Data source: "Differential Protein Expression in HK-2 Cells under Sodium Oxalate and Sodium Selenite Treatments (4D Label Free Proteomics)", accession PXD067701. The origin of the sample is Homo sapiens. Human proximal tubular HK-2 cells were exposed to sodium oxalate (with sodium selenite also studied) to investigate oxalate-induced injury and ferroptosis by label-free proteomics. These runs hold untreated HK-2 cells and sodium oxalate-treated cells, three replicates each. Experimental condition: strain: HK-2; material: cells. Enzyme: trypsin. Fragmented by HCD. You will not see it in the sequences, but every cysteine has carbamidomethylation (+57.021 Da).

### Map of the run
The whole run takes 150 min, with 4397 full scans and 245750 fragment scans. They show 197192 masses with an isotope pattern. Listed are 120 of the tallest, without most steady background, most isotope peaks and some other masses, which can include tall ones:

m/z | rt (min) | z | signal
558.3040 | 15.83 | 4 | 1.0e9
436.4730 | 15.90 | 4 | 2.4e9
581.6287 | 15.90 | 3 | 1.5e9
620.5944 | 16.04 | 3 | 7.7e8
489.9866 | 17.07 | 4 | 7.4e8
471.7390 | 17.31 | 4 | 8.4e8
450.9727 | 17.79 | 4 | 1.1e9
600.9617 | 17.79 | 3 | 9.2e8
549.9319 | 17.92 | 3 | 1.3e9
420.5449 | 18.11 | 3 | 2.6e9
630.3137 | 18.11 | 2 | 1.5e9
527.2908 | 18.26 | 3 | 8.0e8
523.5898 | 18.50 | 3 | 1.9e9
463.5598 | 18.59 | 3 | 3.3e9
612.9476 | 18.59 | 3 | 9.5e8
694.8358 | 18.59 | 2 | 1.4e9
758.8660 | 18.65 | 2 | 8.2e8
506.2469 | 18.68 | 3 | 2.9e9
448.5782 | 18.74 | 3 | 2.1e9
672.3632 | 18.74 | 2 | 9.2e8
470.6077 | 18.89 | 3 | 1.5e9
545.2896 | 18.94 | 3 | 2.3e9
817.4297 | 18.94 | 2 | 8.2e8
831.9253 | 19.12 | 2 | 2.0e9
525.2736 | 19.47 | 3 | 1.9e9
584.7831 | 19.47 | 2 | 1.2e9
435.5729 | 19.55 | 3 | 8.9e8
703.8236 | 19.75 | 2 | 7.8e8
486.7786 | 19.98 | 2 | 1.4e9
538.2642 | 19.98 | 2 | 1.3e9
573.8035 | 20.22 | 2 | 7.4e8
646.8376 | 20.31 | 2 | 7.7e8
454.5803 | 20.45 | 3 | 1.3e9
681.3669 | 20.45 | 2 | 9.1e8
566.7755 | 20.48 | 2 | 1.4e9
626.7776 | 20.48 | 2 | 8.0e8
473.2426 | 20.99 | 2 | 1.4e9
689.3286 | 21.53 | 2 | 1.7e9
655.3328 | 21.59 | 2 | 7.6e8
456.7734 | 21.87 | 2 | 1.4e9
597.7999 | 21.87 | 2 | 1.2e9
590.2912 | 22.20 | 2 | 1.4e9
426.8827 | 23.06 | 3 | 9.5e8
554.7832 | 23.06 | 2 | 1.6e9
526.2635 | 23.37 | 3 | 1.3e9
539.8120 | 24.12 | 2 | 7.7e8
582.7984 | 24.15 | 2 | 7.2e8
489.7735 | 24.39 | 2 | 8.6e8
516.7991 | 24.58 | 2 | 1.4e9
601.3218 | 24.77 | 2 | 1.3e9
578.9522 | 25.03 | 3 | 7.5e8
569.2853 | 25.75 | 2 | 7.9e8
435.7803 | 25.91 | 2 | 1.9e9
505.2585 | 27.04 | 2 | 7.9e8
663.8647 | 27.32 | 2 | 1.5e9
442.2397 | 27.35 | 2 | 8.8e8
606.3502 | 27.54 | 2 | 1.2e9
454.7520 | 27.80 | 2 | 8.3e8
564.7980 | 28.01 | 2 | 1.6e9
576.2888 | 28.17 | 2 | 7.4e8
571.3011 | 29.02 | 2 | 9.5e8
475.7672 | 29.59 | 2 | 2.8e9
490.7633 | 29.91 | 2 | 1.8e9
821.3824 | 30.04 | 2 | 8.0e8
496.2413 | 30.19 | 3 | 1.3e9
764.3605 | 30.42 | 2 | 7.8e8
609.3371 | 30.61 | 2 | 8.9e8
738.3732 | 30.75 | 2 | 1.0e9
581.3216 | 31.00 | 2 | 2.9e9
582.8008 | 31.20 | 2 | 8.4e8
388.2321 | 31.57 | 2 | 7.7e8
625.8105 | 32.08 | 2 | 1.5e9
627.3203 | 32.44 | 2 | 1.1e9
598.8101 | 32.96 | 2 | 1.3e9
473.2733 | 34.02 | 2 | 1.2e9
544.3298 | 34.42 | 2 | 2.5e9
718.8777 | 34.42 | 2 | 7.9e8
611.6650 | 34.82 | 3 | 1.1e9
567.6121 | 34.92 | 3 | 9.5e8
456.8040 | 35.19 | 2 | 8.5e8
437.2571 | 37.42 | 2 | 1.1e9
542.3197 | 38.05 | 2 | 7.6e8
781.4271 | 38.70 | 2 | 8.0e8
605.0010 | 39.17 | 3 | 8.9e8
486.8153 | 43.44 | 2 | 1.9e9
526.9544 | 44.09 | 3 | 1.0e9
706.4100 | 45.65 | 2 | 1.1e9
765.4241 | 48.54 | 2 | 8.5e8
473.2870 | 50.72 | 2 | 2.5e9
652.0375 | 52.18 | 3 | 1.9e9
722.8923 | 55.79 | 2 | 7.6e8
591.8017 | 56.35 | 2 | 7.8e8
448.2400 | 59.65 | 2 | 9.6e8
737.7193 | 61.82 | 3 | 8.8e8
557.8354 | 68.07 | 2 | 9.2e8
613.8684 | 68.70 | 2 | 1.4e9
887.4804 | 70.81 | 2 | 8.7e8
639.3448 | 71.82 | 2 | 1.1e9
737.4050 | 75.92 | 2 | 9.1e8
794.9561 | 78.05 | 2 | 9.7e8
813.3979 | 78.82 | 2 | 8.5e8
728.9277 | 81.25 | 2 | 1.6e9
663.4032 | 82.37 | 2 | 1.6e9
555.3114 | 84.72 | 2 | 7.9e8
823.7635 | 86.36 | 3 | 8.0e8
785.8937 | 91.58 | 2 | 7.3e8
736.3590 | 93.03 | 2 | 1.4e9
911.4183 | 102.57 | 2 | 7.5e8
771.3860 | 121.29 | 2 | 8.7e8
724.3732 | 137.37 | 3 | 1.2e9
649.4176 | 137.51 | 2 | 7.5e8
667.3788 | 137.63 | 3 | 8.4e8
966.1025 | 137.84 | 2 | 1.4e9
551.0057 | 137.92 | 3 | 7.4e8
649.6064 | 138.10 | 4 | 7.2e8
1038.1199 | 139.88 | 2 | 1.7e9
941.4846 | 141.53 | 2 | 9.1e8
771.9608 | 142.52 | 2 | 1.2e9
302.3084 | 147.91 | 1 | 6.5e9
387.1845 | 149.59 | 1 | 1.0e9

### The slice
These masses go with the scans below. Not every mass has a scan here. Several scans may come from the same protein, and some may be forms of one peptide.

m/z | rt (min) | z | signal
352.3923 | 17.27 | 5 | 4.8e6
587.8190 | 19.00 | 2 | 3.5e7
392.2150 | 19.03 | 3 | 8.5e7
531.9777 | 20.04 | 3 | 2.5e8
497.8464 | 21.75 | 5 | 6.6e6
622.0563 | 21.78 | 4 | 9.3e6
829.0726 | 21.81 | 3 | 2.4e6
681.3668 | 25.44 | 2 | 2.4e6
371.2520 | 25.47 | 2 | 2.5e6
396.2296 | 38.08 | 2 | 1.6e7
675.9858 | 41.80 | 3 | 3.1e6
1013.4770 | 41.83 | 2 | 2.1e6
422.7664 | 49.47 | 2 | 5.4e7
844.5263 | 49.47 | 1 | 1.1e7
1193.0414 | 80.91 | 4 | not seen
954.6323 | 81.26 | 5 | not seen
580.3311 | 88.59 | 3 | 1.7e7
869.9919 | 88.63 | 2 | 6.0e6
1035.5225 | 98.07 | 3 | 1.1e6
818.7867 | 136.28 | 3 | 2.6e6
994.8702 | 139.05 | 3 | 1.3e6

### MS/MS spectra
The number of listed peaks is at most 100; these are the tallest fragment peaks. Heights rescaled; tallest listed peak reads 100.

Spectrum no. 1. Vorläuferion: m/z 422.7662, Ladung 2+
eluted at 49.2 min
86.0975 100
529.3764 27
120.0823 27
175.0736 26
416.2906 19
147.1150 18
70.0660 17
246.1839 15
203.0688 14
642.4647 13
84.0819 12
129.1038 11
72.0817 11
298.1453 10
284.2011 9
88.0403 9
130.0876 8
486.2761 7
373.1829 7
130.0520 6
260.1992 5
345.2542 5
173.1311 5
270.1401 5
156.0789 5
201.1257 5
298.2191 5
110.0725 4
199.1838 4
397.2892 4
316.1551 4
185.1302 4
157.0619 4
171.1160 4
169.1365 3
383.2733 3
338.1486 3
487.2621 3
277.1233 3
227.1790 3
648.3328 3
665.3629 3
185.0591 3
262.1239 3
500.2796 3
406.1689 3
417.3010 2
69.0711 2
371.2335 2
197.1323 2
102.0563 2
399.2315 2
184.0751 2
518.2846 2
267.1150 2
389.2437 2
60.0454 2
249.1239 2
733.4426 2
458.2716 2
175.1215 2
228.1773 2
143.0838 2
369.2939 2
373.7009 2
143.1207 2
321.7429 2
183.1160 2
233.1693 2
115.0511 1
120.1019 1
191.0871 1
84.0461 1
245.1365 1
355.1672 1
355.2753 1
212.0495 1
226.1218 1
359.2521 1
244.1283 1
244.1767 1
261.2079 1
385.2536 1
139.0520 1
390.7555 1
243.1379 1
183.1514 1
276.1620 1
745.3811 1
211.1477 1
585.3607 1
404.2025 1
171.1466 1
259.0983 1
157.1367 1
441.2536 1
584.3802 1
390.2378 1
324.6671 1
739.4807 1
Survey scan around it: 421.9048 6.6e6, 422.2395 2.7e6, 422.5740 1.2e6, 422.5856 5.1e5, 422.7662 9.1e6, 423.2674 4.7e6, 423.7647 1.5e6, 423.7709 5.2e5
Suggested sequence: DSLLAVVK (prob. 0.99)
Identified fragments: 60.0454 [immonium S], 72.0817 [immonium V], 84.0819 [immonium K-NH3], 86.0975 [immonium L/I], 88.0403 [a1+], 129.1038 [y1-H2O+], 130.0876 [y1-NH3+], 143.1207 [int. AV-CO], 147.1150 [y1+], 157.1367 [int. LA-CO], 171.1160 [int. AV], 173.1311 [int. SL-CO], 175.0736 [a2+], 183.1160 [int. SL-H2O], 185.0591 [b2-H2O+], 185.1302 [int. LA], 199.1838 [int. LL-CO], 201.1257 [int. SL], 203.0688 [b2+], 227.1790 [int. LL], 246.1839 [y2+], 284.2011 [int. LAV], 298.1453 [b3-H2O+], 298.2191 [int. LLA], 316.1551 [b3+], 345.2542 [y3+], 383.2733 [int. LAVV], 397.2892 [int. LLAV], 416.2906 [y4+], 500.2796 [b5+], 529.3764 [y5+], 642.4647 [y6+]

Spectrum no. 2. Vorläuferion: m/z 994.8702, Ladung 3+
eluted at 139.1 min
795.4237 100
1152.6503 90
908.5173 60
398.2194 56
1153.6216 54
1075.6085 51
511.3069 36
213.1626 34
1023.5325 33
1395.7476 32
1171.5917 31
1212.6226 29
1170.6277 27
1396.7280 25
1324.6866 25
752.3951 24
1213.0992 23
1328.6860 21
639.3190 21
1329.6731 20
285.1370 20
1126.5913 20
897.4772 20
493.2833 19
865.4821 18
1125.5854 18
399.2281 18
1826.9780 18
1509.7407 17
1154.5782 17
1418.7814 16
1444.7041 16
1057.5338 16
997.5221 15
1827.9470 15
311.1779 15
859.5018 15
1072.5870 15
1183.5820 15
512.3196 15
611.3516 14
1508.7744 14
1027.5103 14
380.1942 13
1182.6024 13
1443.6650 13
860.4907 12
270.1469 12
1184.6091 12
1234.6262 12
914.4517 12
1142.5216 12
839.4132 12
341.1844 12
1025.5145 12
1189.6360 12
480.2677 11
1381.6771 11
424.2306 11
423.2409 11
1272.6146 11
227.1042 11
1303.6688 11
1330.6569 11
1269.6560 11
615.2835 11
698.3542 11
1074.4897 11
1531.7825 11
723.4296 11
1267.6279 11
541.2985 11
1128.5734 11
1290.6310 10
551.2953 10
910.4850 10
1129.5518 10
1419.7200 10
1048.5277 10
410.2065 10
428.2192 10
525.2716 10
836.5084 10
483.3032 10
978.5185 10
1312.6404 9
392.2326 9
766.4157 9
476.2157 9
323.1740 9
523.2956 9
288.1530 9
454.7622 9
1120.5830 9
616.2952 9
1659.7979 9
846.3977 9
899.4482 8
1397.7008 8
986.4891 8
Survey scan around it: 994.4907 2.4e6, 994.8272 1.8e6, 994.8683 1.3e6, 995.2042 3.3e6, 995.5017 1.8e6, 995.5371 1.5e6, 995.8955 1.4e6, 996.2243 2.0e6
Suggested sequence: SVTASLGQSVLISCAIAGDPFPTVHWLR (prob. 0.90)
Identified fragments: 270.1469 [b3-H2O+], 288.1530 [b3+], 341.1844 [b4-H2O+], 428.2192 [b5-H2O+], 454.7622 [y7++], 541.2985 [b6-H2O+], 611.3516 [y4+], 698.3542 [y12++], 908.5173 [y7+], 1152.6503 [y9+], 1212.6226 [y22++], 1303.6688 [y24-H2O++], 1324.6866 [y11+], 1395.7476 [y12+], 1508.7744 [y13+]

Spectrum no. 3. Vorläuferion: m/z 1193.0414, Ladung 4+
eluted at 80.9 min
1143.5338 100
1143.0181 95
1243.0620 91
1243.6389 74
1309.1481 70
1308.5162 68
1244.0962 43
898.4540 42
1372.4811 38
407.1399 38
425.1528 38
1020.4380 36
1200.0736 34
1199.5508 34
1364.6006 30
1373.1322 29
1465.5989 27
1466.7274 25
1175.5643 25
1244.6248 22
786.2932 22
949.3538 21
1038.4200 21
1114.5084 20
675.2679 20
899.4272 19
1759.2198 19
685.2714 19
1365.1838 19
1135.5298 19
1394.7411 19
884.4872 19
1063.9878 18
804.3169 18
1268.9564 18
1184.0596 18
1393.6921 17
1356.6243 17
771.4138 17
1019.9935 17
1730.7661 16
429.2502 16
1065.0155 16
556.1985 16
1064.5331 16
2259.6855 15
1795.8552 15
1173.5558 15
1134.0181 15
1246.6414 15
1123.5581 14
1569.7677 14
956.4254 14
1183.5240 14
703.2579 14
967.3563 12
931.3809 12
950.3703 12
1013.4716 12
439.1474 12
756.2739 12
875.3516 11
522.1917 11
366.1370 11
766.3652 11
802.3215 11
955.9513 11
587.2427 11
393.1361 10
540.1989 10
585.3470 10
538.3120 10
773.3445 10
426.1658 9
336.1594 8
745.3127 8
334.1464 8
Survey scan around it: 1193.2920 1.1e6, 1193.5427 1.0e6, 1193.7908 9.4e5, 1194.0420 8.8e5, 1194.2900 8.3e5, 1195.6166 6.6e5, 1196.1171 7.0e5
Suggested sequence: YTCMFTYASQGGTNEQWQMSLGTSEDHQHFTCTIWRPQGK (prob. 0.90)
Identified fragments: 407.1399 [b3-H2O+], 425.1528 [b3+], 429.2502 [y4+], 439.1474 [int. CMF], 556.1985 [b4+], 585.3470 [y5+], 703.2579 [b5+], 771.4138 [y6+], 786.2932 [b6-H2O+], 804.3169 [b6+], 898.4540 [y14++], 949.3538 [b7-H2O+], 955.9513 [y15++], 967.3563 [b7+], 1038.4200 [b8+], 1063.9878 [y17++], 1114.5084 [y18++], 1134.0181 [y19-H2O++], 1143.0181 [y19++], 1199.5508 [y20++], 1246.6414 [y10+], 1393.6921 [y11+], 1795.8552 [y14+]

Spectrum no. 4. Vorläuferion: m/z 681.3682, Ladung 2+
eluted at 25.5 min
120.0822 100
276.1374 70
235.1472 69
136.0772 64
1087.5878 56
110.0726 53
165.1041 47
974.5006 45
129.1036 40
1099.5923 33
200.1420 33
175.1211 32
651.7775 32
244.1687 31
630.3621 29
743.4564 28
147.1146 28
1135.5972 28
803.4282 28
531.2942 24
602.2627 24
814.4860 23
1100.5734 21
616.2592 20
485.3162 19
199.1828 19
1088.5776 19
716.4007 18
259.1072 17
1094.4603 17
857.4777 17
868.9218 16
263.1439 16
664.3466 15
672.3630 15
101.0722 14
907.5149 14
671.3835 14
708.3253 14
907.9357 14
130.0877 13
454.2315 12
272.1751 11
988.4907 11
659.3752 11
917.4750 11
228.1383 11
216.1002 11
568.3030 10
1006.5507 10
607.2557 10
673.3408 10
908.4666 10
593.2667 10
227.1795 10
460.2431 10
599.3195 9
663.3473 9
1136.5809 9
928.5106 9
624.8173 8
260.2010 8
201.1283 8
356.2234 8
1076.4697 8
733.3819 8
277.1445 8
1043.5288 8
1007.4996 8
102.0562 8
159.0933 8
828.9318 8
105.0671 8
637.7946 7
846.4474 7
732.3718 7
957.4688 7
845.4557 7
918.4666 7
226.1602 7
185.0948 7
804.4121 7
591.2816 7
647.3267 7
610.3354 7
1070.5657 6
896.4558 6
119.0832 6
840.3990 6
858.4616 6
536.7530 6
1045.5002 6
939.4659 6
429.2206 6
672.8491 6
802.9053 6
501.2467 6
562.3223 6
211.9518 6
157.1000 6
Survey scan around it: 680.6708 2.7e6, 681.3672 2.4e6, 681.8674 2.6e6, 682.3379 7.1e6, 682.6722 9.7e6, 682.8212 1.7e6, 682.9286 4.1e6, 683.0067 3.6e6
Suggested sequence: YVGNASVAQDIPK (prob. 0.75) or other (prob. 0.25)
Identified fragments: 101.0722 [immonium Q], 129.1036 [y1-H2O+], 130.0877 [y1-NH3+], 136.0772 [immonium Y], 147.1146 [y1+], 226.1602 [y2-H2O+], 235.1472 [a2+], 244.1687 [y2+], 263.1439 [b2+], 671.3835 [y6+], 672.3630 [p-H2O++], 672.8491 [p-NH3++], 673.3408 [b7-H2O+], 857.4777 [y8+], 928.5106 [y9+], 1099.5923 [y11+]

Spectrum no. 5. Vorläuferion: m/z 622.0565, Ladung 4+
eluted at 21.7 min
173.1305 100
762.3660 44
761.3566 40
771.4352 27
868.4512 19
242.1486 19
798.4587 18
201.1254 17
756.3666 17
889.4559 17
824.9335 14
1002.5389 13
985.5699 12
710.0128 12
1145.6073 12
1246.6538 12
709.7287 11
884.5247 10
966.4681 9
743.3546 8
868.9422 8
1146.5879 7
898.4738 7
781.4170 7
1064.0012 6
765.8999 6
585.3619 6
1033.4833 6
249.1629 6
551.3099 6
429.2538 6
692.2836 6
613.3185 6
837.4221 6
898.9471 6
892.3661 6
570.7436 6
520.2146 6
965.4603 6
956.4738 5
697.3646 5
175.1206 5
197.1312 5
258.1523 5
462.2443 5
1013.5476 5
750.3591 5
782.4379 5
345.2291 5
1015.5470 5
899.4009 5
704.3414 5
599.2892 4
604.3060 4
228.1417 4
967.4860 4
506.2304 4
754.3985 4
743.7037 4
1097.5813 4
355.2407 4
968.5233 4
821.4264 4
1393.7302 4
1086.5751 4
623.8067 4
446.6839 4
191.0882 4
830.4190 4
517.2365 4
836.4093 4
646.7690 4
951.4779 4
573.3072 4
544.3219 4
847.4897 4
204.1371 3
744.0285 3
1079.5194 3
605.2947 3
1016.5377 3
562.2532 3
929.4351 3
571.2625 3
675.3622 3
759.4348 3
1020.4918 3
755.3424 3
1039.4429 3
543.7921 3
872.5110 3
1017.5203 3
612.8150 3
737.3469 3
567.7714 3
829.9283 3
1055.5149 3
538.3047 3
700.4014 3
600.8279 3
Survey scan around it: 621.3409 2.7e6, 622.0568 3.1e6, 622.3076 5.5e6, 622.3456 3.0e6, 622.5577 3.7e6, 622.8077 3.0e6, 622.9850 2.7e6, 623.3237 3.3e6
Against scan 3, the neutral mass is about 2283.94 Da lighter. Shared peaks include that scan's y4+, y10+ and y17++.
Suggested sequence: SLGTSEDHQHFTCTIWRPQGK (prob. 0.99)
Identified fragments: 173.1305 [a2+], 201.1254 [b2+], 204.1371 [y2+], 258.1523 [b3+], 429.2538 [y4+], 573.3072 [y9++], 585.3619 [y5+], 697.3646 [y11++], 743.3546 [y18+++], 754.3985 [y6-NH3+], 761.3566 [b19+++], 762.3660 [y19+++], 765.8999 [y12++], 771.4352 [y6+], 821.4264 [y13-NH3++], 829.9283 [y13++], 884.5247 [y7+], 889.4559 [y14-H2O++], 985.5699 [y8+], 1020.4918 [y16++], 1064.0012 [y17++], 1145.6073 [y9+], 1246.6538 [y10+], 1393.7302 [y11+]

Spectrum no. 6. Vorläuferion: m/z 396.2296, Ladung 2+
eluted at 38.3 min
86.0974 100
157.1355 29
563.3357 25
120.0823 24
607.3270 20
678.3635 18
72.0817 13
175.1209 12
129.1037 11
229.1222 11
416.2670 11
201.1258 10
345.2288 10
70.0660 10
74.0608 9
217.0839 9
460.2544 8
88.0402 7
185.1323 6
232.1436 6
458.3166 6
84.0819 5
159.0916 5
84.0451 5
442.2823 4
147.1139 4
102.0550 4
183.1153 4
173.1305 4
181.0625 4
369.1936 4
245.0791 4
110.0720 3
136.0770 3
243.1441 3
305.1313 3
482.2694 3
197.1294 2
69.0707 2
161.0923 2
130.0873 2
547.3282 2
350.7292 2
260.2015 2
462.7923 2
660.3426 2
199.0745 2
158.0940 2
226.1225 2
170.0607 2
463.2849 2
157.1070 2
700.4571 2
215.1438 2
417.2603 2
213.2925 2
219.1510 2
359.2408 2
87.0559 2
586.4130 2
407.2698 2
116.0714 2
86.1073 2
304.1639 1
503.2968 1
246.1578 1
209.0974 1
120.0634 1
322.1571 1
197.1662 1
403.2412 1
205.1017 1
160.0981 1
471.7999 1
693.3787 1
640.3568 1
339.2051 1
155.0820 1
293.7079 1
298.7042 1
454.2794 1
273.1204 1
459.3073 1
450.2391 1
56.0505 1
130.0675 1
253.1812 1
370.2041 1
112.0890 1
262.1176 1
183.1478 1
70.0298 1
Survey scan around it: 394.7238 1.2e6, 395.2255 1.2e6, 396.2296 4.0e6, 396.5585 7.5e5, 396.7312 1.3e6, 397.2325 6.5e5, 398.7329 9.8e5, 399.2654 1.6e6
Suggested sequence: IDFGLAR (prob. 0.90) or LDFGLAR (prob. 0.10)
The I/L forms fit the peaks equally well.
Identified fragments (best match): 86.0974 [immonium L/I], 88.0402 [immonium D], 112.0890 [immonium R-NH3], 120.0823 [immonium F], 157.1355 [int. LA-CO], 158.0940 [y1-NH3+], 175.1209 [y1+], 185.1323 [int. LA], 201.1258 [a2+], 229.1222 [b2+], 246.1578 [y2+], 359.2408 [y3+], 416.2670 [y4+], 563.3357 [y5+], 660.3426 [y6-H2O+], 678.3635 [y6+]

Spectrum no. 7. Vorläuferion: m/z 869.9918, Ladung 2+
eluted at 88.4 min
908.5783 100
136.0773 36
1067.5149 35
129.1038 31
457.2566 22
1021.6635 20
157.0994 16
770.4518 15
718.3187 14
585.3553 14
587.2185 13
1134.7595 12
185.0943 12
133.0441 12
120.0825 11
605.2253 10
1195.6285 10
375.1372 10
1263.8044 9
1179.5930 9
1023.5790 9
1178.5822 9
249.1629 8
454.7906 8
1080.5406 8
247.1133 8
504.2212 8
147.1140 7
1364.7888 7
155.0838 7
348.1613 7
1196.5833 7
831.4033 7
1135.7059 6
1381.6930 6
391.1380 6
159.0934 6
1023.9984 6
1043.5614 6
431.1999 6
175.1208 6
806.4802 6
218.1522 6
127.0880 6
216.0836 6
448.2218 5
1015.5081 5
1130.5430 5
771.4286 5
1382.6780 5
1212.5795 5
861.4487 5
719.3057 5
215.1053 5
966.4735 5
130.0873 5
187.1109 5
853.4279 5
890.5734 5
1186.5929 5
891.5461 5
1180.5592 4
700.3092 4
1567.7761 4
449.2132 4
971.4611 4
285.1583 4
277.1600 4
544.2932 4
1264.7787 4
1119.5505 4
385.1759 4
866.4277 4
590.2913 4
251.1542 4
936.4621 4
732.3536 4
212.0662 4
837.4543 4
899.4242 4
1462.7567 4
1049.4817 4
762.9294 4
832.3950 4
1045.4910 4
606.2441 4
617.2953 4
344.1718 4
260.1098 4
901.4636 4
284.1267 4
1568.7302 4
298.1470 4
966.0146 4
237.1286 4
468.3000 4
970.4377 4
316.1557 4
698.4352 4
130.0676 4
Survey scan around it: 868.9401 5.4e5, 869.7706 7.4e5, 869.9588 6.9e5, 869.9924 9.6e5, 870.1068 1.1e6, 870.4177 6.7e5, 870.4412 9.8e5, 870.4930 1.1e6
Suggested sequence: DVCTELLPLIKPQGR (prob. 0.99)
Identified fragments: 133.0441 [immonium C(cam)], 175.1208 [y1+], 187.1109 [a2+], 215.1053 [b2+], 375.1372 [b3+], 454.7906 [y8++], 457.2566 [y4+], 504.2212 [int. CTEL], 585.3553 [y5+], 587.2185 [b5-H2O+], 605.2253 [b5+], 698.4352 [y6+], 700.3092 [b6-H2O+], 718.3187 [b6+], 762.9294 [y13++], 831.4033 [b7+], 891.5461 [y8-NH3+], 908.5783 [y8+], 1021.6635 [y9+], 1134.7595 [y10+], 1263.8044 [y11+]

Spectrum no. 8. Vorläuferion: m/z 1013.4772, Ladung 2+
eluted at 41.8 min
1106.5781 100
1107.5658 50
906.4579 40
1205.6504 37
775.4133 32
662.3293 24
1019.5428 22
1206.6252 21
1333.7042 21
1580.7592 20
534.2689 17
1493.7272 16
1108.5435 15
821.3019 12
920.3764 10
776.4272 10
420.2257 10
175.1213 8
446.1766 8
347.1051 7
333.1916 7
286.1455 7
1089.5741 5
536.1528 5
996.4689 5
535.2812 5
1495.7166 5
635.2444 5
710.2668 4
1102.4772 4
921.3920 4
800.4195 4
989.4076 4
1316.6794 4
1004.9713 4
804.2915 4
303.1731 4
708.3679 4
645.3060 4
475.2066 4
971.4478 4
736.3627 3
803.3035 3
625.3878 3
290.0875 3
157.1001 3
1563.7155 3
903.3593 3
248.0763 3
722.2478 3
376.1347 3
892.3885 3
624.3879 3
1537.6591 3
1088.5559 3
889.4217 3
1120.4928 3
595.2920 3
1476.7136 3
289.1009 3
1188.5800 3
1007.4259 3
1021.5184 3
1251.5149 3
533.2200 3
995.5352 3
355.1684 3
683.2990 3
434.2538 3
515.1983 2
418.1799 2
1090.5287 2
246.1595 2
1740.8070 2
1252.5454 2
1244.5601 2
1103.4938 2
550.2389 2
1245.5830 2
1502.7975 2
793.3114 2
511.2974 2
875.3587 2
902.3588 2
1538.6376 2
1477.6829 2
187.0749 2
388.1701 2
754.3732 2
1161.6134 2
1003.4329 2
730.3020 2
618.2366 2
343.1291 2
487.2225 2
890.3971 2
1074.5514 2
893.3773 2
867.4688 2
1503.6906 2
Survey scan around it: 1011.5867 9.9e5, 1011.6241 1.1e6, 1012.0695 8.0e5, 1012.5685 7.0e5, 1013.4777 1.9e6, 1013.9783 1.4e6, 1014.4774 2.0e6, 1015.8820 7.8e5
Suggested sequence: VGECSCQVSLMLQNSSAR (prob. 0.99)
Identified fragments: 157.1001 [b2+], 175.1213 [y1+], 187.0749 [int. GE], 246.1595 [y2+], 286.1455 [b3+], 289.1009 [int. CQ], 333.1916 [y3+], 347.1051 [int. GEC], 376.1347 [int. SCQ], 388.1701 [int. CQV], 418.1799 [a4+], 420.2257 [y4+], 446.1766 [b4+], 475.2066 [int. SCQV], 515.1983 [b5-H2O+], 534.2689 [y5+], 645.3060 [y6-NH3+], 662.3293 [y6+], 775.4133 [y7+], 793.3114 [a7+], 821.3019 [b7+], 889.4217 [y8-NH3+], 902.3588 [b8-H2O+], 906.4579 [y8+], 920.3764 [b8+], 1004.9713 [p-NH3++], 1019.5428 [y9+], 1088.5559 [y10-H2O+], 1102.4772 [b10-H2O+], 1106.5781 [y10+], 1120.4928 [b10+], 1205.6504 [y11+], 1316.6794 [y12-NH3+], 1333.7042 [y12+], 1476.7136 [y13-NH3+], 1493.7272 [y13+], 1580.7592 [y14+], 1740.8070 [y15+]

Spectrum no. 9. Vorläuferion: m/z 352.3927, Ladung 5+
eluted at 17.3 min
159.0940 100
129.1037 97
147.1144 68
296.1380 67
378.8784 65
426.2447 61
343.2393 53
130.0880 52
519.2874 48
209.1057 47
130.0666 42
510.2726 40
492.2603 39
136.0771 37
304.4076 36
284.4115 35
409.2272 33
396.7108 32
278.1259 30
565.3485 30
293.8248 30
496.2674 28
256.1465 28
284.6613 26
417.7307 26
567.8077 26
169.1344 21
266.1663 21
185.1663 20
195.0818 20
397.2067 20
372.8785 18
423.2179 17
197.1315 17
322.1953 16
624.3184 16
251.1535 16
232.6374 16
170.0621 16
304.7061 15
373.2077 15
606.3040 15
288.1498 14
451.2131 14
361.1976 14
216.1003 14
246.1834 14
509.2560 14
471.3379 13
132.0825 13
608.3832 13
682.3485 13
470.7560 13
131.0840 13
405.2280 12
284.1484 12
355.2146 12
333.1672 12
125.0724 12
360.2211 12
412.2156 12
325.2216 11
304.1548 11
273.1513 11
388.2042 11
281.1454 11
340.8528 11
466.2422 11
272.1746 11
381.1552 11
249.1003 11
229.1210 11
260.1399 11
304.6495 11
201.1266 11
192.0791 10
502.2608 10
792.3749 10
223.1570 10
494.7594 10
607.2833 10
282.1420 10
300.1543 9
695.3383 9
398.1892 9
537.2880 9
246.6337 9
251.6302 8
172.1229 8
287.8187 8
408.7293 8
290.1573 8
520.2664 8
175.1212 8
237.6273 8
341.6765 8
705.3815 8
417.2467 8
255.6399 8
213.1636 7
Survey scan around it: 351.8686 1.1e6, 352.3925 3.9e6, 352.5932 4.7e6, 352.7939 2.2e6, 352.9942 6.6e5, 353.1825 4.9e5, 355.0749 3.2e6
Suggested sequence: SAHLTNPWNEHKPVK (prob. 0.99)
Identified fragments: 129.1037 [y1-H2O+], 130.0880 [y1-NH3+], 131.0840 [a2+], 147.1144 [y1+], 159.0940 [immonium W], 172.1229 [y3++], 246.1834 [y2+], 246.6337 [b5-H2O++], 255.6399 [b5++], 278.1259 [b3-H2O+], 296.1380 [b3+], 304.7061 [y5++], 343.2393 [y3+], 360.2211 [y6-H2O++], 378.8784 [y9+++], 381.1552 [int. NEH], 398.1892 [int. NPW], 409.2272 [b4+], 417.2467 [y7-H2O++], 417.7307 [y7-NH3++], 426.2447 [y7++], 471.3379 [y4+], 492.2603 [b5-H2O+], 509.2560 [int. NEHK], 510.2726 [b5+], 519.2874 [y8++], 567.8077 [y9++], 606.3040 [b6-H2O+], 607.2833 [b6-NH3+], 624.3184 [b6+]

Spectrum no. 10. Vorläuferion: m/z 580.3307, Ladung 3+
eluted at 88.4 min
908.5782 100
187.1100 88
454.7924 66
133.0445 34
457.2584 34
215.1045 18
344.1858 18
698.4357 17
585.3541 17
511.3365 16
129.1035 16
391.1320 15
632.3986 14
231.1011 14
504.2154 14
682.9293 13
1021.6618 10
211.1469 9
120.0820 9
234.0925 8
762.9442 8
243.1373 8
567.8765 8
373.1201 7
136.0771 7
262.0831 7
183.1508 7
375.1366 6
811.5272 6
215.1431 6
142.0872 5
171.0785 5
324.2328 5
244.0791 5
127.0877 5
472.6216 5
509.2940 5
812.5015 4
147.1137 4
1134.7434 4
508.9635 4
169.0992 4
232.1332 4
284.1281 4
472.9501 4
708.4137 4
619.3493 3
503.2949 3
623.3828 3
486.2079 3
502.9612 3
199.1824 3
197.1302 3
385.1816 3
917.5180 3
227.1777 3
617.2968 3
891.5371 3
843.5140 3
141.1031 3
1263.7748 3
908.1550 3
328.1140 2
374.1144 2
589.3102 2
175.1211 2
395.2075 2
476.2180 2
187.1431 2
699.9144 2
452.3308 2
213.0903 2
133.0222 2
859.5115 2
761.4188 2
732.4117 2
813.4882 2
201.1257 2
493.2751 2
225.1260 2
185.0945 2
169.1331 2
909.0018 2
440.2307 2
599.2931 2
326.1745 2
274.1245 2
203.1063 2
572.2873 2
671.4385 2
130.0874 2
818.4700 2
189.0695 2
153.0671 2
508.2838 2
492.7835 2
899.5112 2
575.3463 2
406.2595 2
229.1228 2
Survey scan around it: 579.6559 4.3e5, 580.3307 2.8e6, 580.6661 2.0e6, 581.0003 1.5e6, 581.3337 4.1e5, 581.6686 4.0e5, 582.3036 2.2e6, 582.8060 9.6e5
Same neutral mass as scan 7, at another charge and at about the same time. Shared peaks include scan 7's y4+, y5+, y6+, y8+, y8++, y9+, y10+ and y13++.
Suggested sequence: DVCTELLPLIKPQGR (prob. 0.99)
Identified fragments: 133.0445 [immonium C(cam)], 175.1211 [y1+], 183.1508 [int. LP-CO], 187.1100 [a2+], 199.1824 [int. LL-CO], 203.1063 [int. TE-CO], 211.1469 [int. LP], 213.0903 [int. TE-H2O], 215.1045 [b2+], 215.1431 [int. EL-CO], 225.1260 [int. EL-H2O], 227.1777 [int. LL], 231.1011 [int. TE], 243.1373 [int. EL], 324.2328 [int. LLP], 326.1745 [int. TEL-H2O], 344.1858 [int. TEL], 373.1201 [int. CTE-H2O], 375.1366 [b3+], 391.1320 [int. CTE], 406.2595 [y7++], 440.2307 [y4-NH3+], 452.3308 [int. PLIK], 454.7924 [y8++], 457.2584 [y4+], 504.2154 [int. CTEL], 508.9635 [y13+++], 509.2940 [y13+++ isotope], 511.3365 [y9++], 567.8765 [y10++], 585.3541 [y5+], 623.3828 [y11-H2O++], 632.3986 [y11++], 682.9293 [y12++], 698.4357 [y6+], 762.9442 [y13++], 811.5272 [y7+], 891.5371 [y8-NH3+], 908.5782 [y8+], 1021.6618 [y9+], 1134.7434 [y10+], 1263.7748 [y11+]

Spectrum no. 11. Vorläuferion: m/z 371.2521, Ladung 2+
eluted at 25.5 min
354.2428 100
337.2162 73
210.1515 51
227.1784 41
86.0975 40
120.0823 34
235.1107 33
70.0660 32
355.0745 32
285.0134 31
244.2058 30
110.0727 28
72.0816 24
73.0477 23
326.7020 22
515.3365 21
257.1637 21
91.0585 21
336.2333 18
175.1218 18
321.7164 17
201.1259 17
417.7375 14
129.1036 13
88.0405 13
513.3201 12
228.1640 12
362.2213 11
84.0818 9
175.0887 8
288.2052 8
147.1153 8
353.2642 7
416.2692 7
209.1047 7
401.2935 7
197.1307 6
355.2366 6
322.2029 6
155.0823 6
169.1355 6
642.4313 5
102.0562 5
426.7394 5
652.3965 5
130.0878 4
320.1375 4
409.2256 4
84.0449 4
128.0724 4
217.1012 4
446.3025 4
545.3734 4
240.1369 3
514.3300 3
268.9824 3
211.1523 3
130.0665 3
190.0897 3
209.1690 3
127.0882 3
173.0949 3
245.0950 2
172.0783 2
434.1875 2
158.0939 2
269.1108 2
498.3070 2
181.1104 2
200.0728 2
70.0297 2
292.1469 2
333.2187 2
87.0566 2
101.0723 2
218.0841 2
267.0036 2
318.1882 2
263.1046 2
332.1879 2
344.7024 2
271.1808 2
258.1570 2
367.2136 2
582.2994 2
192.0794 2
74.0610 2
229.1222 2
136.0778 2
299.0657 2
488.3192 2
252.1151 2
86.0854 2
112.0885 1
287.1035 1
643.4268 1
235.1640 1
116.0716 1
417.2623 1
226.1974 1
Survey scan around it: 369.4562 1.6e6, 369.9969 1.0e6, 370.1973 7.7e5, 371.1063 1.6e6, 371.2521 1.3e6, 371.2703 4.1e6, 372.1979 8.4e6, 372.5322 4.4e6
Suggested sequence: VPVISVK (prob. 0.65) or other (prob. 0.35)
Identified fragments: 70.0660 [immonium P], 72.0816 [immonium V], 84.0818 [immonium K-NH3], 86.0975 [immonium L/I], 129.1036 [y1-H2O+], 130.0878 [y1-NH3+], 147.1153 [y1+], 169.1355 [a2+], 197.1307 [b2+], 321.7164 [y6++], 333.2187 [y3+], 446.3025 [y4+], 545.3734 [y5+], 642.4313 [y6+]

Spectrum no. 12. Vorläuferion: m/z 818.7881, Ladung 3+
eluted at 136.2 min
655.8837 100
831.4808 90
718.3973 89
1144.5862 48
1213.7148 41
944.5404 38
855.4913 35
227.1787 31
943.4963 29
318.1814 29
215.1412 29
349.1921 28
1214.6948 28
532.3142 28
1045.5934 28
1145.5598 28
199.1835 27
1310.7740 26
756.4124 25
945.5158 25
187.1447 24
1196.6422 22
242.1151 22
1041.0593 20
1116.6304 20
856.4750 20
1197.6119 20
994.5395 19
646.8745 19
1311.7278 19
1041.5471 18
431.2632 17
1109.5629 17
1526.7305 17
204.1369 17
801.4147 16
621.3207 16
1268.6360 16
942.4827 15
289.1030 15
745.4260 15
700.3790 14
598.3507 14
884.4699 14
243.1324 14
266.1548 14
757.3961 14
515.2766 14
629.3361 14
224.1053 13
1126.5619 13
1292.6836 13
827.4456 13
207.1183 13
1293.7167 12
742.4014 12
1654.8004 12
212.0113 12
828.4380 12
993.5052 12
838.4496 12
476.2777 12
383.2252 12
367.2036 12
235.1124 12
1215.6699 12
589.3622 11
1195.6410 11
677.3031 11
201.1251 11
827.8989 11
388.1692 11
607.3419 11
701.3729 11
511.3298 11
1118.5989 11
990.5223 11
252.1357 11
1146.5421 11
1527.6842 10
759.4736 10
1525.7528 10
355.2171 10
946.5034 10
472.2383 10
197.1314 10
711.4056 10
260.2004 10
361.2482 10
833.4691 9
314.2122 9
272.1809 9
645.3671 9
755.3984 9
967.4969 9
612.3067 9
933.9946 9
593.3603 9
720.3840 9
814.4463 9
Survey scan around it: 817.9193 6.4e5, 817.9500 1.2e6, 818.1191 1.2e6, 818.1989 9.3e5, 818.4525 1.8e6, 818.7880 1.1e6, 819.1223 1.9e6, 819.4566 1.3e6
Suggested sequence: LLLQCQVSSDPPATIIWTLNGK (prob. 0.99)
Identified fragments: 187.1447 [int. TI-CO], 197.1314 [int. TI-H2O], 199.1835 [a2+], 204.1369 [y2+], 215.1412 [int. TI], 227.1787 [b2+], 266.1548 [int. PPA], 318.1814 [y3+], 367.2036 [int. PPAT], 388.1692 [int. CQV], 431.2632 [y4+], 515.2766 [y5-NH3+], 532.3142 [y5+], 598.3507 [y11-H2O++], 607.3419 [y11++], 646.8745 [y12-H2O++], 655.8837 [y12++], 700.3790 [y6-H2O+], 701.3729 [y6-NH3+], 718.3973 [y6+], 756.4124 [b6+], 814.4463 [y7-NH3+], 831.4808 [y7+], 838.4496 [b7-NH3+], 855.4913 [b7+], 944.5404 [y8+], 1045.5934 [y9+], 1116.6304 [y10+], 1126.5619 [b10-H2O+], 1144.5862 [b10+], 1213.7148 [y11+], 1293.7167 [y12-NH3+], 1310.7740 [y12+]

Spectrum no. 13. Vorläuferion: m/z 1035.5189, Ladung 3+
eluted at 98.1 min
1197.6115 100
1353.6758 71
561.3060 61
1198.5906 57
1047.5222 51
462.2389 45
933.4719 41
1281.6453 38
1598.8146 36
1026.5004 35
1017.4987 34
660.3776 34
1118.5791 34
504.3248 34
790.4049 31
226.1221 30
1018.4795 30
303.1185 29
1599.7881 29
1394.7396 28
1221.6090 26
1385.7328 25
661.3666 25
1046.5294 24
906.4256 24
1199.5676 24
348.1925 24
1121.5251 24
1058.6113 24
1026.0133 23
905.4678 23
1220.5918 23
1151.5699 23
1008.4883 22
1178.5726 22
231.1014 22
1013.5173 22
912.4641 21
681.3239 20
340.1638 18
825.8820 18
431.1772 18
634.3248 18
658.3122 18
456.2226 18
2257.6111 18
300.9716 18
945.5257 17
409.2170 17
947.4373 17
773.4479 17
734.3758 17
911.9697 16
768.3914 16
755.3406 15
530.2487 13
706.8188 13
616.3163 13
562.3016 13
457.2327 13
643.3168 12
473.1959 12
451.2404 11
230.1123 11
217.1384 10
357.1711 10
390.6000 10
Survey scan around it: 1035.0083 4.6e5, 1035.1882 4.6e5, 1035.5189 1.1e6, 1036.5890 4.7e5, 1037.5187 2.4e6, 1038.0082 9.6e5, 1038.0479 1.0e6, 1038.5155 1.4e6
Suggested sequence: NGMQVLEIHGVNQDDVGVYTCLVVNGSGK with an M+2 precursor (prob. 0.85) or NGMQVLEIHGVN[Deamidated]QDDVGVYTCLVVNGSGK with an M+1 precursor (prob. 0.05)
Deamidation and a 13C precursor both add about 1 Da.
Identified fragments (best match): 303.1185 [b3+], 348.1925 [y4+], 431.1772 [b4+], 462.2389 [y5+], 530.2487 [b5+], 561.3060 [y6+], 643.3168 [b6+], 660.3776 [y7+], 755.3406 [b7-NH3+], 768.3914 [b14++], 773.4479 [y8+], 825.8820 [b15++], 933.4719 [y9+], 1017.4987 [y10-NH3+], 1026.0133 [b19-H2O++], 1026.5004 [b19-NH3++], 1197.6115 [y11+], 1221.6090 [y23-H2O++], 1353.6758 [y13+]

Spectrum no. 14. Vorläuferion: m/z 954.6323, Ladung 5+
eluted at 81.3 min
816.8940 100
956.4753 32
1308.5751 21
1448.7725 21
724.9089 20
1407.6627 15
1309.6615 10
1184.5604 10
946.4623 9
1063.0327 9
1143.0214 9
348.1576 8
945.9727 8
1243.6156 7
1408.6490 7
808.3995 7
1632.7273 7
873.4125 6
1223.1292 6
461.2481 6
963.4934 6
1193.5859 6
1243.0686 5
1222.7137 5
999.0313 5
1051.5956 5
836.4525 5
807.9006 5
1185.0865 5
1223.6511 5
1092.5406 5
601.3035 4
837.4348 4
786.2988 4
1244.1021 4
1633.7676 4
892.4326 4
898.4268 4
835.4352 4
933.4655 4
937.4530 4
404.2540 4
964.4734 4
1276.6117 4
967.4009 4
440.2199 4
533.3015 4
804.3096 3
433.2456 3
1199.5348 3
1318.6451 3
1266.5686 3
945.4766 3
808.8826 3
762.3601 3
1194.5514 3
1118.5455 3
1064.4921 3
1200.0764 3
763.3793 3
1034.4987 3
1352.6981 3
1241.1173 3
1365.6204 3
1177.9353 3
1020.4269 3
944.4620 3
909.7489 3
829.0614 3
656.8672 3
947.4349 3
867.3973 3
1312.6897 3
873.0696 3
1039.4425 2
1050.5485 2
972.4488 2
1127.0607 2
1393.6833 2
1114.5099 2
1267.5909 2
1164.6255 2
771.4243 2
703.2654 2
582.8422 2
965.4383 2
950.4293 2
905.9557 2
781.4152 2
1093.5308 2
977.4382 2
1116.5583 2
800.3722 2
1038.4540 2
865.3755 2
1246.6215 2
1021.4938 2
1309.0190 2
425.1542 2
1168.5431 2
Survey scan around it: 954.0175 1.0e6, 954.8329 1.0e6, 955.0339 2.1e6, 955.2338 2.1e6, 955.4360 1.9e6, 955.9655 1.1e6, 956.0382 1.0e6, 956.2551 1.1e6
Same neutral mass as scan 3, at another charge and at about the same time. Shared peaks include scan 3's b3+, b5+, b6+, y6+, y10+, y11+, y18++ and y19++.
Suggested sequence: YTCMFTYASQGGTNEQWQMSLGTSEDHQHFTCTIWRPQGK (prob. 0.90)
Identified fragments: 425.1542 [b3+], 703.2654 [b5+], 762.3601 [y19+++], 771.4243 [y6+], 786.2988 [b6-H2O+], 804.3096 [b6+], 829.0614 [y21+++], 898.4268 [y14++], 947.4349 [y15-NH3++], 977.4382 [y24+++], 1114.5099 [y18++], 1143.0214 [y19++], 1243.0686 [y21++], 1246.6215 [y10+], 1308.5751 [y22++], 1393.6833 [y11+]

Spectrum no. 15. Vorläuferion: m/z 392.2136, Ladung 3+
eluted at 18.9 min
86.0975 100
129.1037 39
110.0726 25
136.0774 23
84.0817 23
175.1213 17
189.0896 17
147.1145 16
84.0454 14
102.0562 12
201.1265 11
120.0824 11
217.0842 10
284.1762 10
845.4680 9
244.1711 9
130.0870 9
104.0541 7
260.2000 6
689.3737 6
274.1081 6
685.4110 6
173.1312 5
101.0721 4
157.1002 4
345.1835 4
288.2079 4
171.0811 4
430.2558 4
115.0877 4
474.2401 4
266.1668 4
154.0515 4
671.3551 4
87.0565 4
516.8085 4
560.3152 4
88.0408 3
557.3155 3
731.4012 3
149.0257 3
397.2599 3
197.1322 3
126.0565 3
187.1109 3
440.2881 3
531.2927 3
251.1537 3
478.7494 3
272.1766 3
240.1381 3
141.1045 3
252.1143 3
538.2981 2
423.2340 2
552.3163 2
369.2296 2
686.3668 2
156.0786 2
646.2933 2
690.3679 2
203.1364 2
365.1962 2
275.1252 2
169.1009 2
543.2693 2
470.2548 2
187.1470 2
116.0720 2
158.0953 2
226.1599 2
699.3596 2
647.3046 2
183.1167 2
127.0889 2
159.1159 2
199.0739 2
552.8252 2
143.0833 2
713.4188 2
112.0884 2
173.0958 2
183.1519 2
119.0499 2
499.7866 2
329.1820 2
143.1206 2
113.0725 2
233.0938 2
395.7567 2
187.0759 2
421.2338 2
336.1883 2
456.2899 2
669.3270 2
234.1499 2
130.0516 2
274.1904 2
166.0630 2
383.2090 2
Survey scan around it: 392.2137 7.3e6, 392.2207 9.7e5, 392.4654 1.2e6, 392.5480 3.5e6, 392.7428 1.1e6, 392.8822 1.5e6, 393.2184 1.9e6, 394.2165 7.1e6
Suggested sequence: ISEGVEYIHK (prob. 0.99)
Identified fragments: 84.0454 [immonium E-H2O], 84.0817 [immonium K-NH3], 86.0975 [immonium L/I], 102.0562 [immonium E], 110.0726 [immonium H], 129.1037 [y1-H2O+], 130.0870 [y1-NH3+], 136.0774 [immonium Y], 147.1145 [y1+], 157.1002 [int. GV], 173.1312 [a2+], 183.1167 [b2-H2O+], 189.0896 [int. SE-CO], 199.0739 [int. SE-H2O], 201.1265 [b2+], 217.0842 [int. SE], 251.1537 [int. IH], 274.1081 [int. SEG], 284.1762 [y2+], 336.1883 [y5-H2O++], 345.1835 [y5++], 397.2599 [y3+], 423.2340 [y7++], 478.7494 [y8-H2O++], 560.3152 [y4+], 671.3551 [y5-H2O+], 689.3737 [y5+], 845.4680 [y7+]

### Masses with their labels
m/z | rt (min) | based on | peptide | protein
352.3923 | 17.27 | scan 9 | SAHLTNPWNEHKPVK | YTHDC1
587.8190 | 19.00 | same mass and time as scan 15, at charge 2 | ISEGVEYIHK | MYLK
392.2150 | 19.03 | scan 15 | ISEGVEYIHK | MYLK
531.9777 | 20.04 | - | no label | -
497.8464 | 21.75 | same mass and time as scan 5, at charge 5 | SLGTSEDHQHFTCTIWRPQGK | MYDGF
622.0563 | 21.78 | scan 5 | SLGTSEDHQHFTCTIWRPQGK | MYDGF
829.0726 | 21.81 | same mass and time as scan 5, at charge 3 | SLGTSEDHQHFTCTIWRPQGK | MYDGF
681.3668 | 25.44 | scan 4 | YVGNASVAQDIPK (uncertain) | DUSP3, if the peptide is right
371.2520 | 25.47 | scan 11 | VPVISVK (uncertain) | SAFB, if the peptide is right
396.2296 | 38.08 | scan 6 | IDFGLAR | MYLK (or a close relative)
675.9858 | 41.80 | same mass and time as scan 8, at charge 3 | VGECSCQVSLMLQNSSAR | MYLK
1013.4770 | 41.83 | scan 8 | VGECSCQVSLMLQNSSAR | MYLK
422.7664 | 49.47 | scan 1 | DSLLAVVK | SAFB (or a close relative)
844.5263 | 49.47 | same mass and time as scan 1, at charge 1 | DSLLAVVK | SAFB (or a close relative)
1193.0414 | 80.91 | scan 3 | YTCMFTYASQGGTNEQWQMSLGTSEDHQHFTCTIWRPQGK | MYDGF
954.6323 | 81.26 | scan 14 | YTCMFTYASQGGTNEQWQMSLGTSEDHQHFTCTIWRPQGK | MYDGF
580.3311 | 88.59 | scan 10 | DVCTELLPLIKPQGR | CBR1
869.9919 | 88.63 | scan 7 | DVCTELLPLIKPQGR | CBR1
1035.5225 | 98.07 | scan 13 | NGMQVLEIHGVNQDDVGVYTCLVVNGSGK with an M+2 precursor | MYLK
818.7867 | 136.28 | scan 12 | LLLQCQVSSDPPATIIWTLNGK | MYLK
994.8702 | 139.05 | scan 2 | SVTASLGQSVLISCAIAGDPFPTVHWLR | MYLK

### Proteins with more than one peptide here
- Scans 2, 6, 8, 12, 13 and 15: 6 peptides of Myosin light chain kinase, smooth muscle (MYLK, Q15746). These scans cover residues 213-241, 729-756, 800-817, 1115-1136, 1569-1578 and 1604-1610 of its 1914 residues. 1 of the peptides could also come from a close relative.
- Scans 3, 5 and 14: 2 peptides of Myeloid-derived growth factor (MYDGF, Q969H8). These scans cover residues 61-100 of its 173 residues.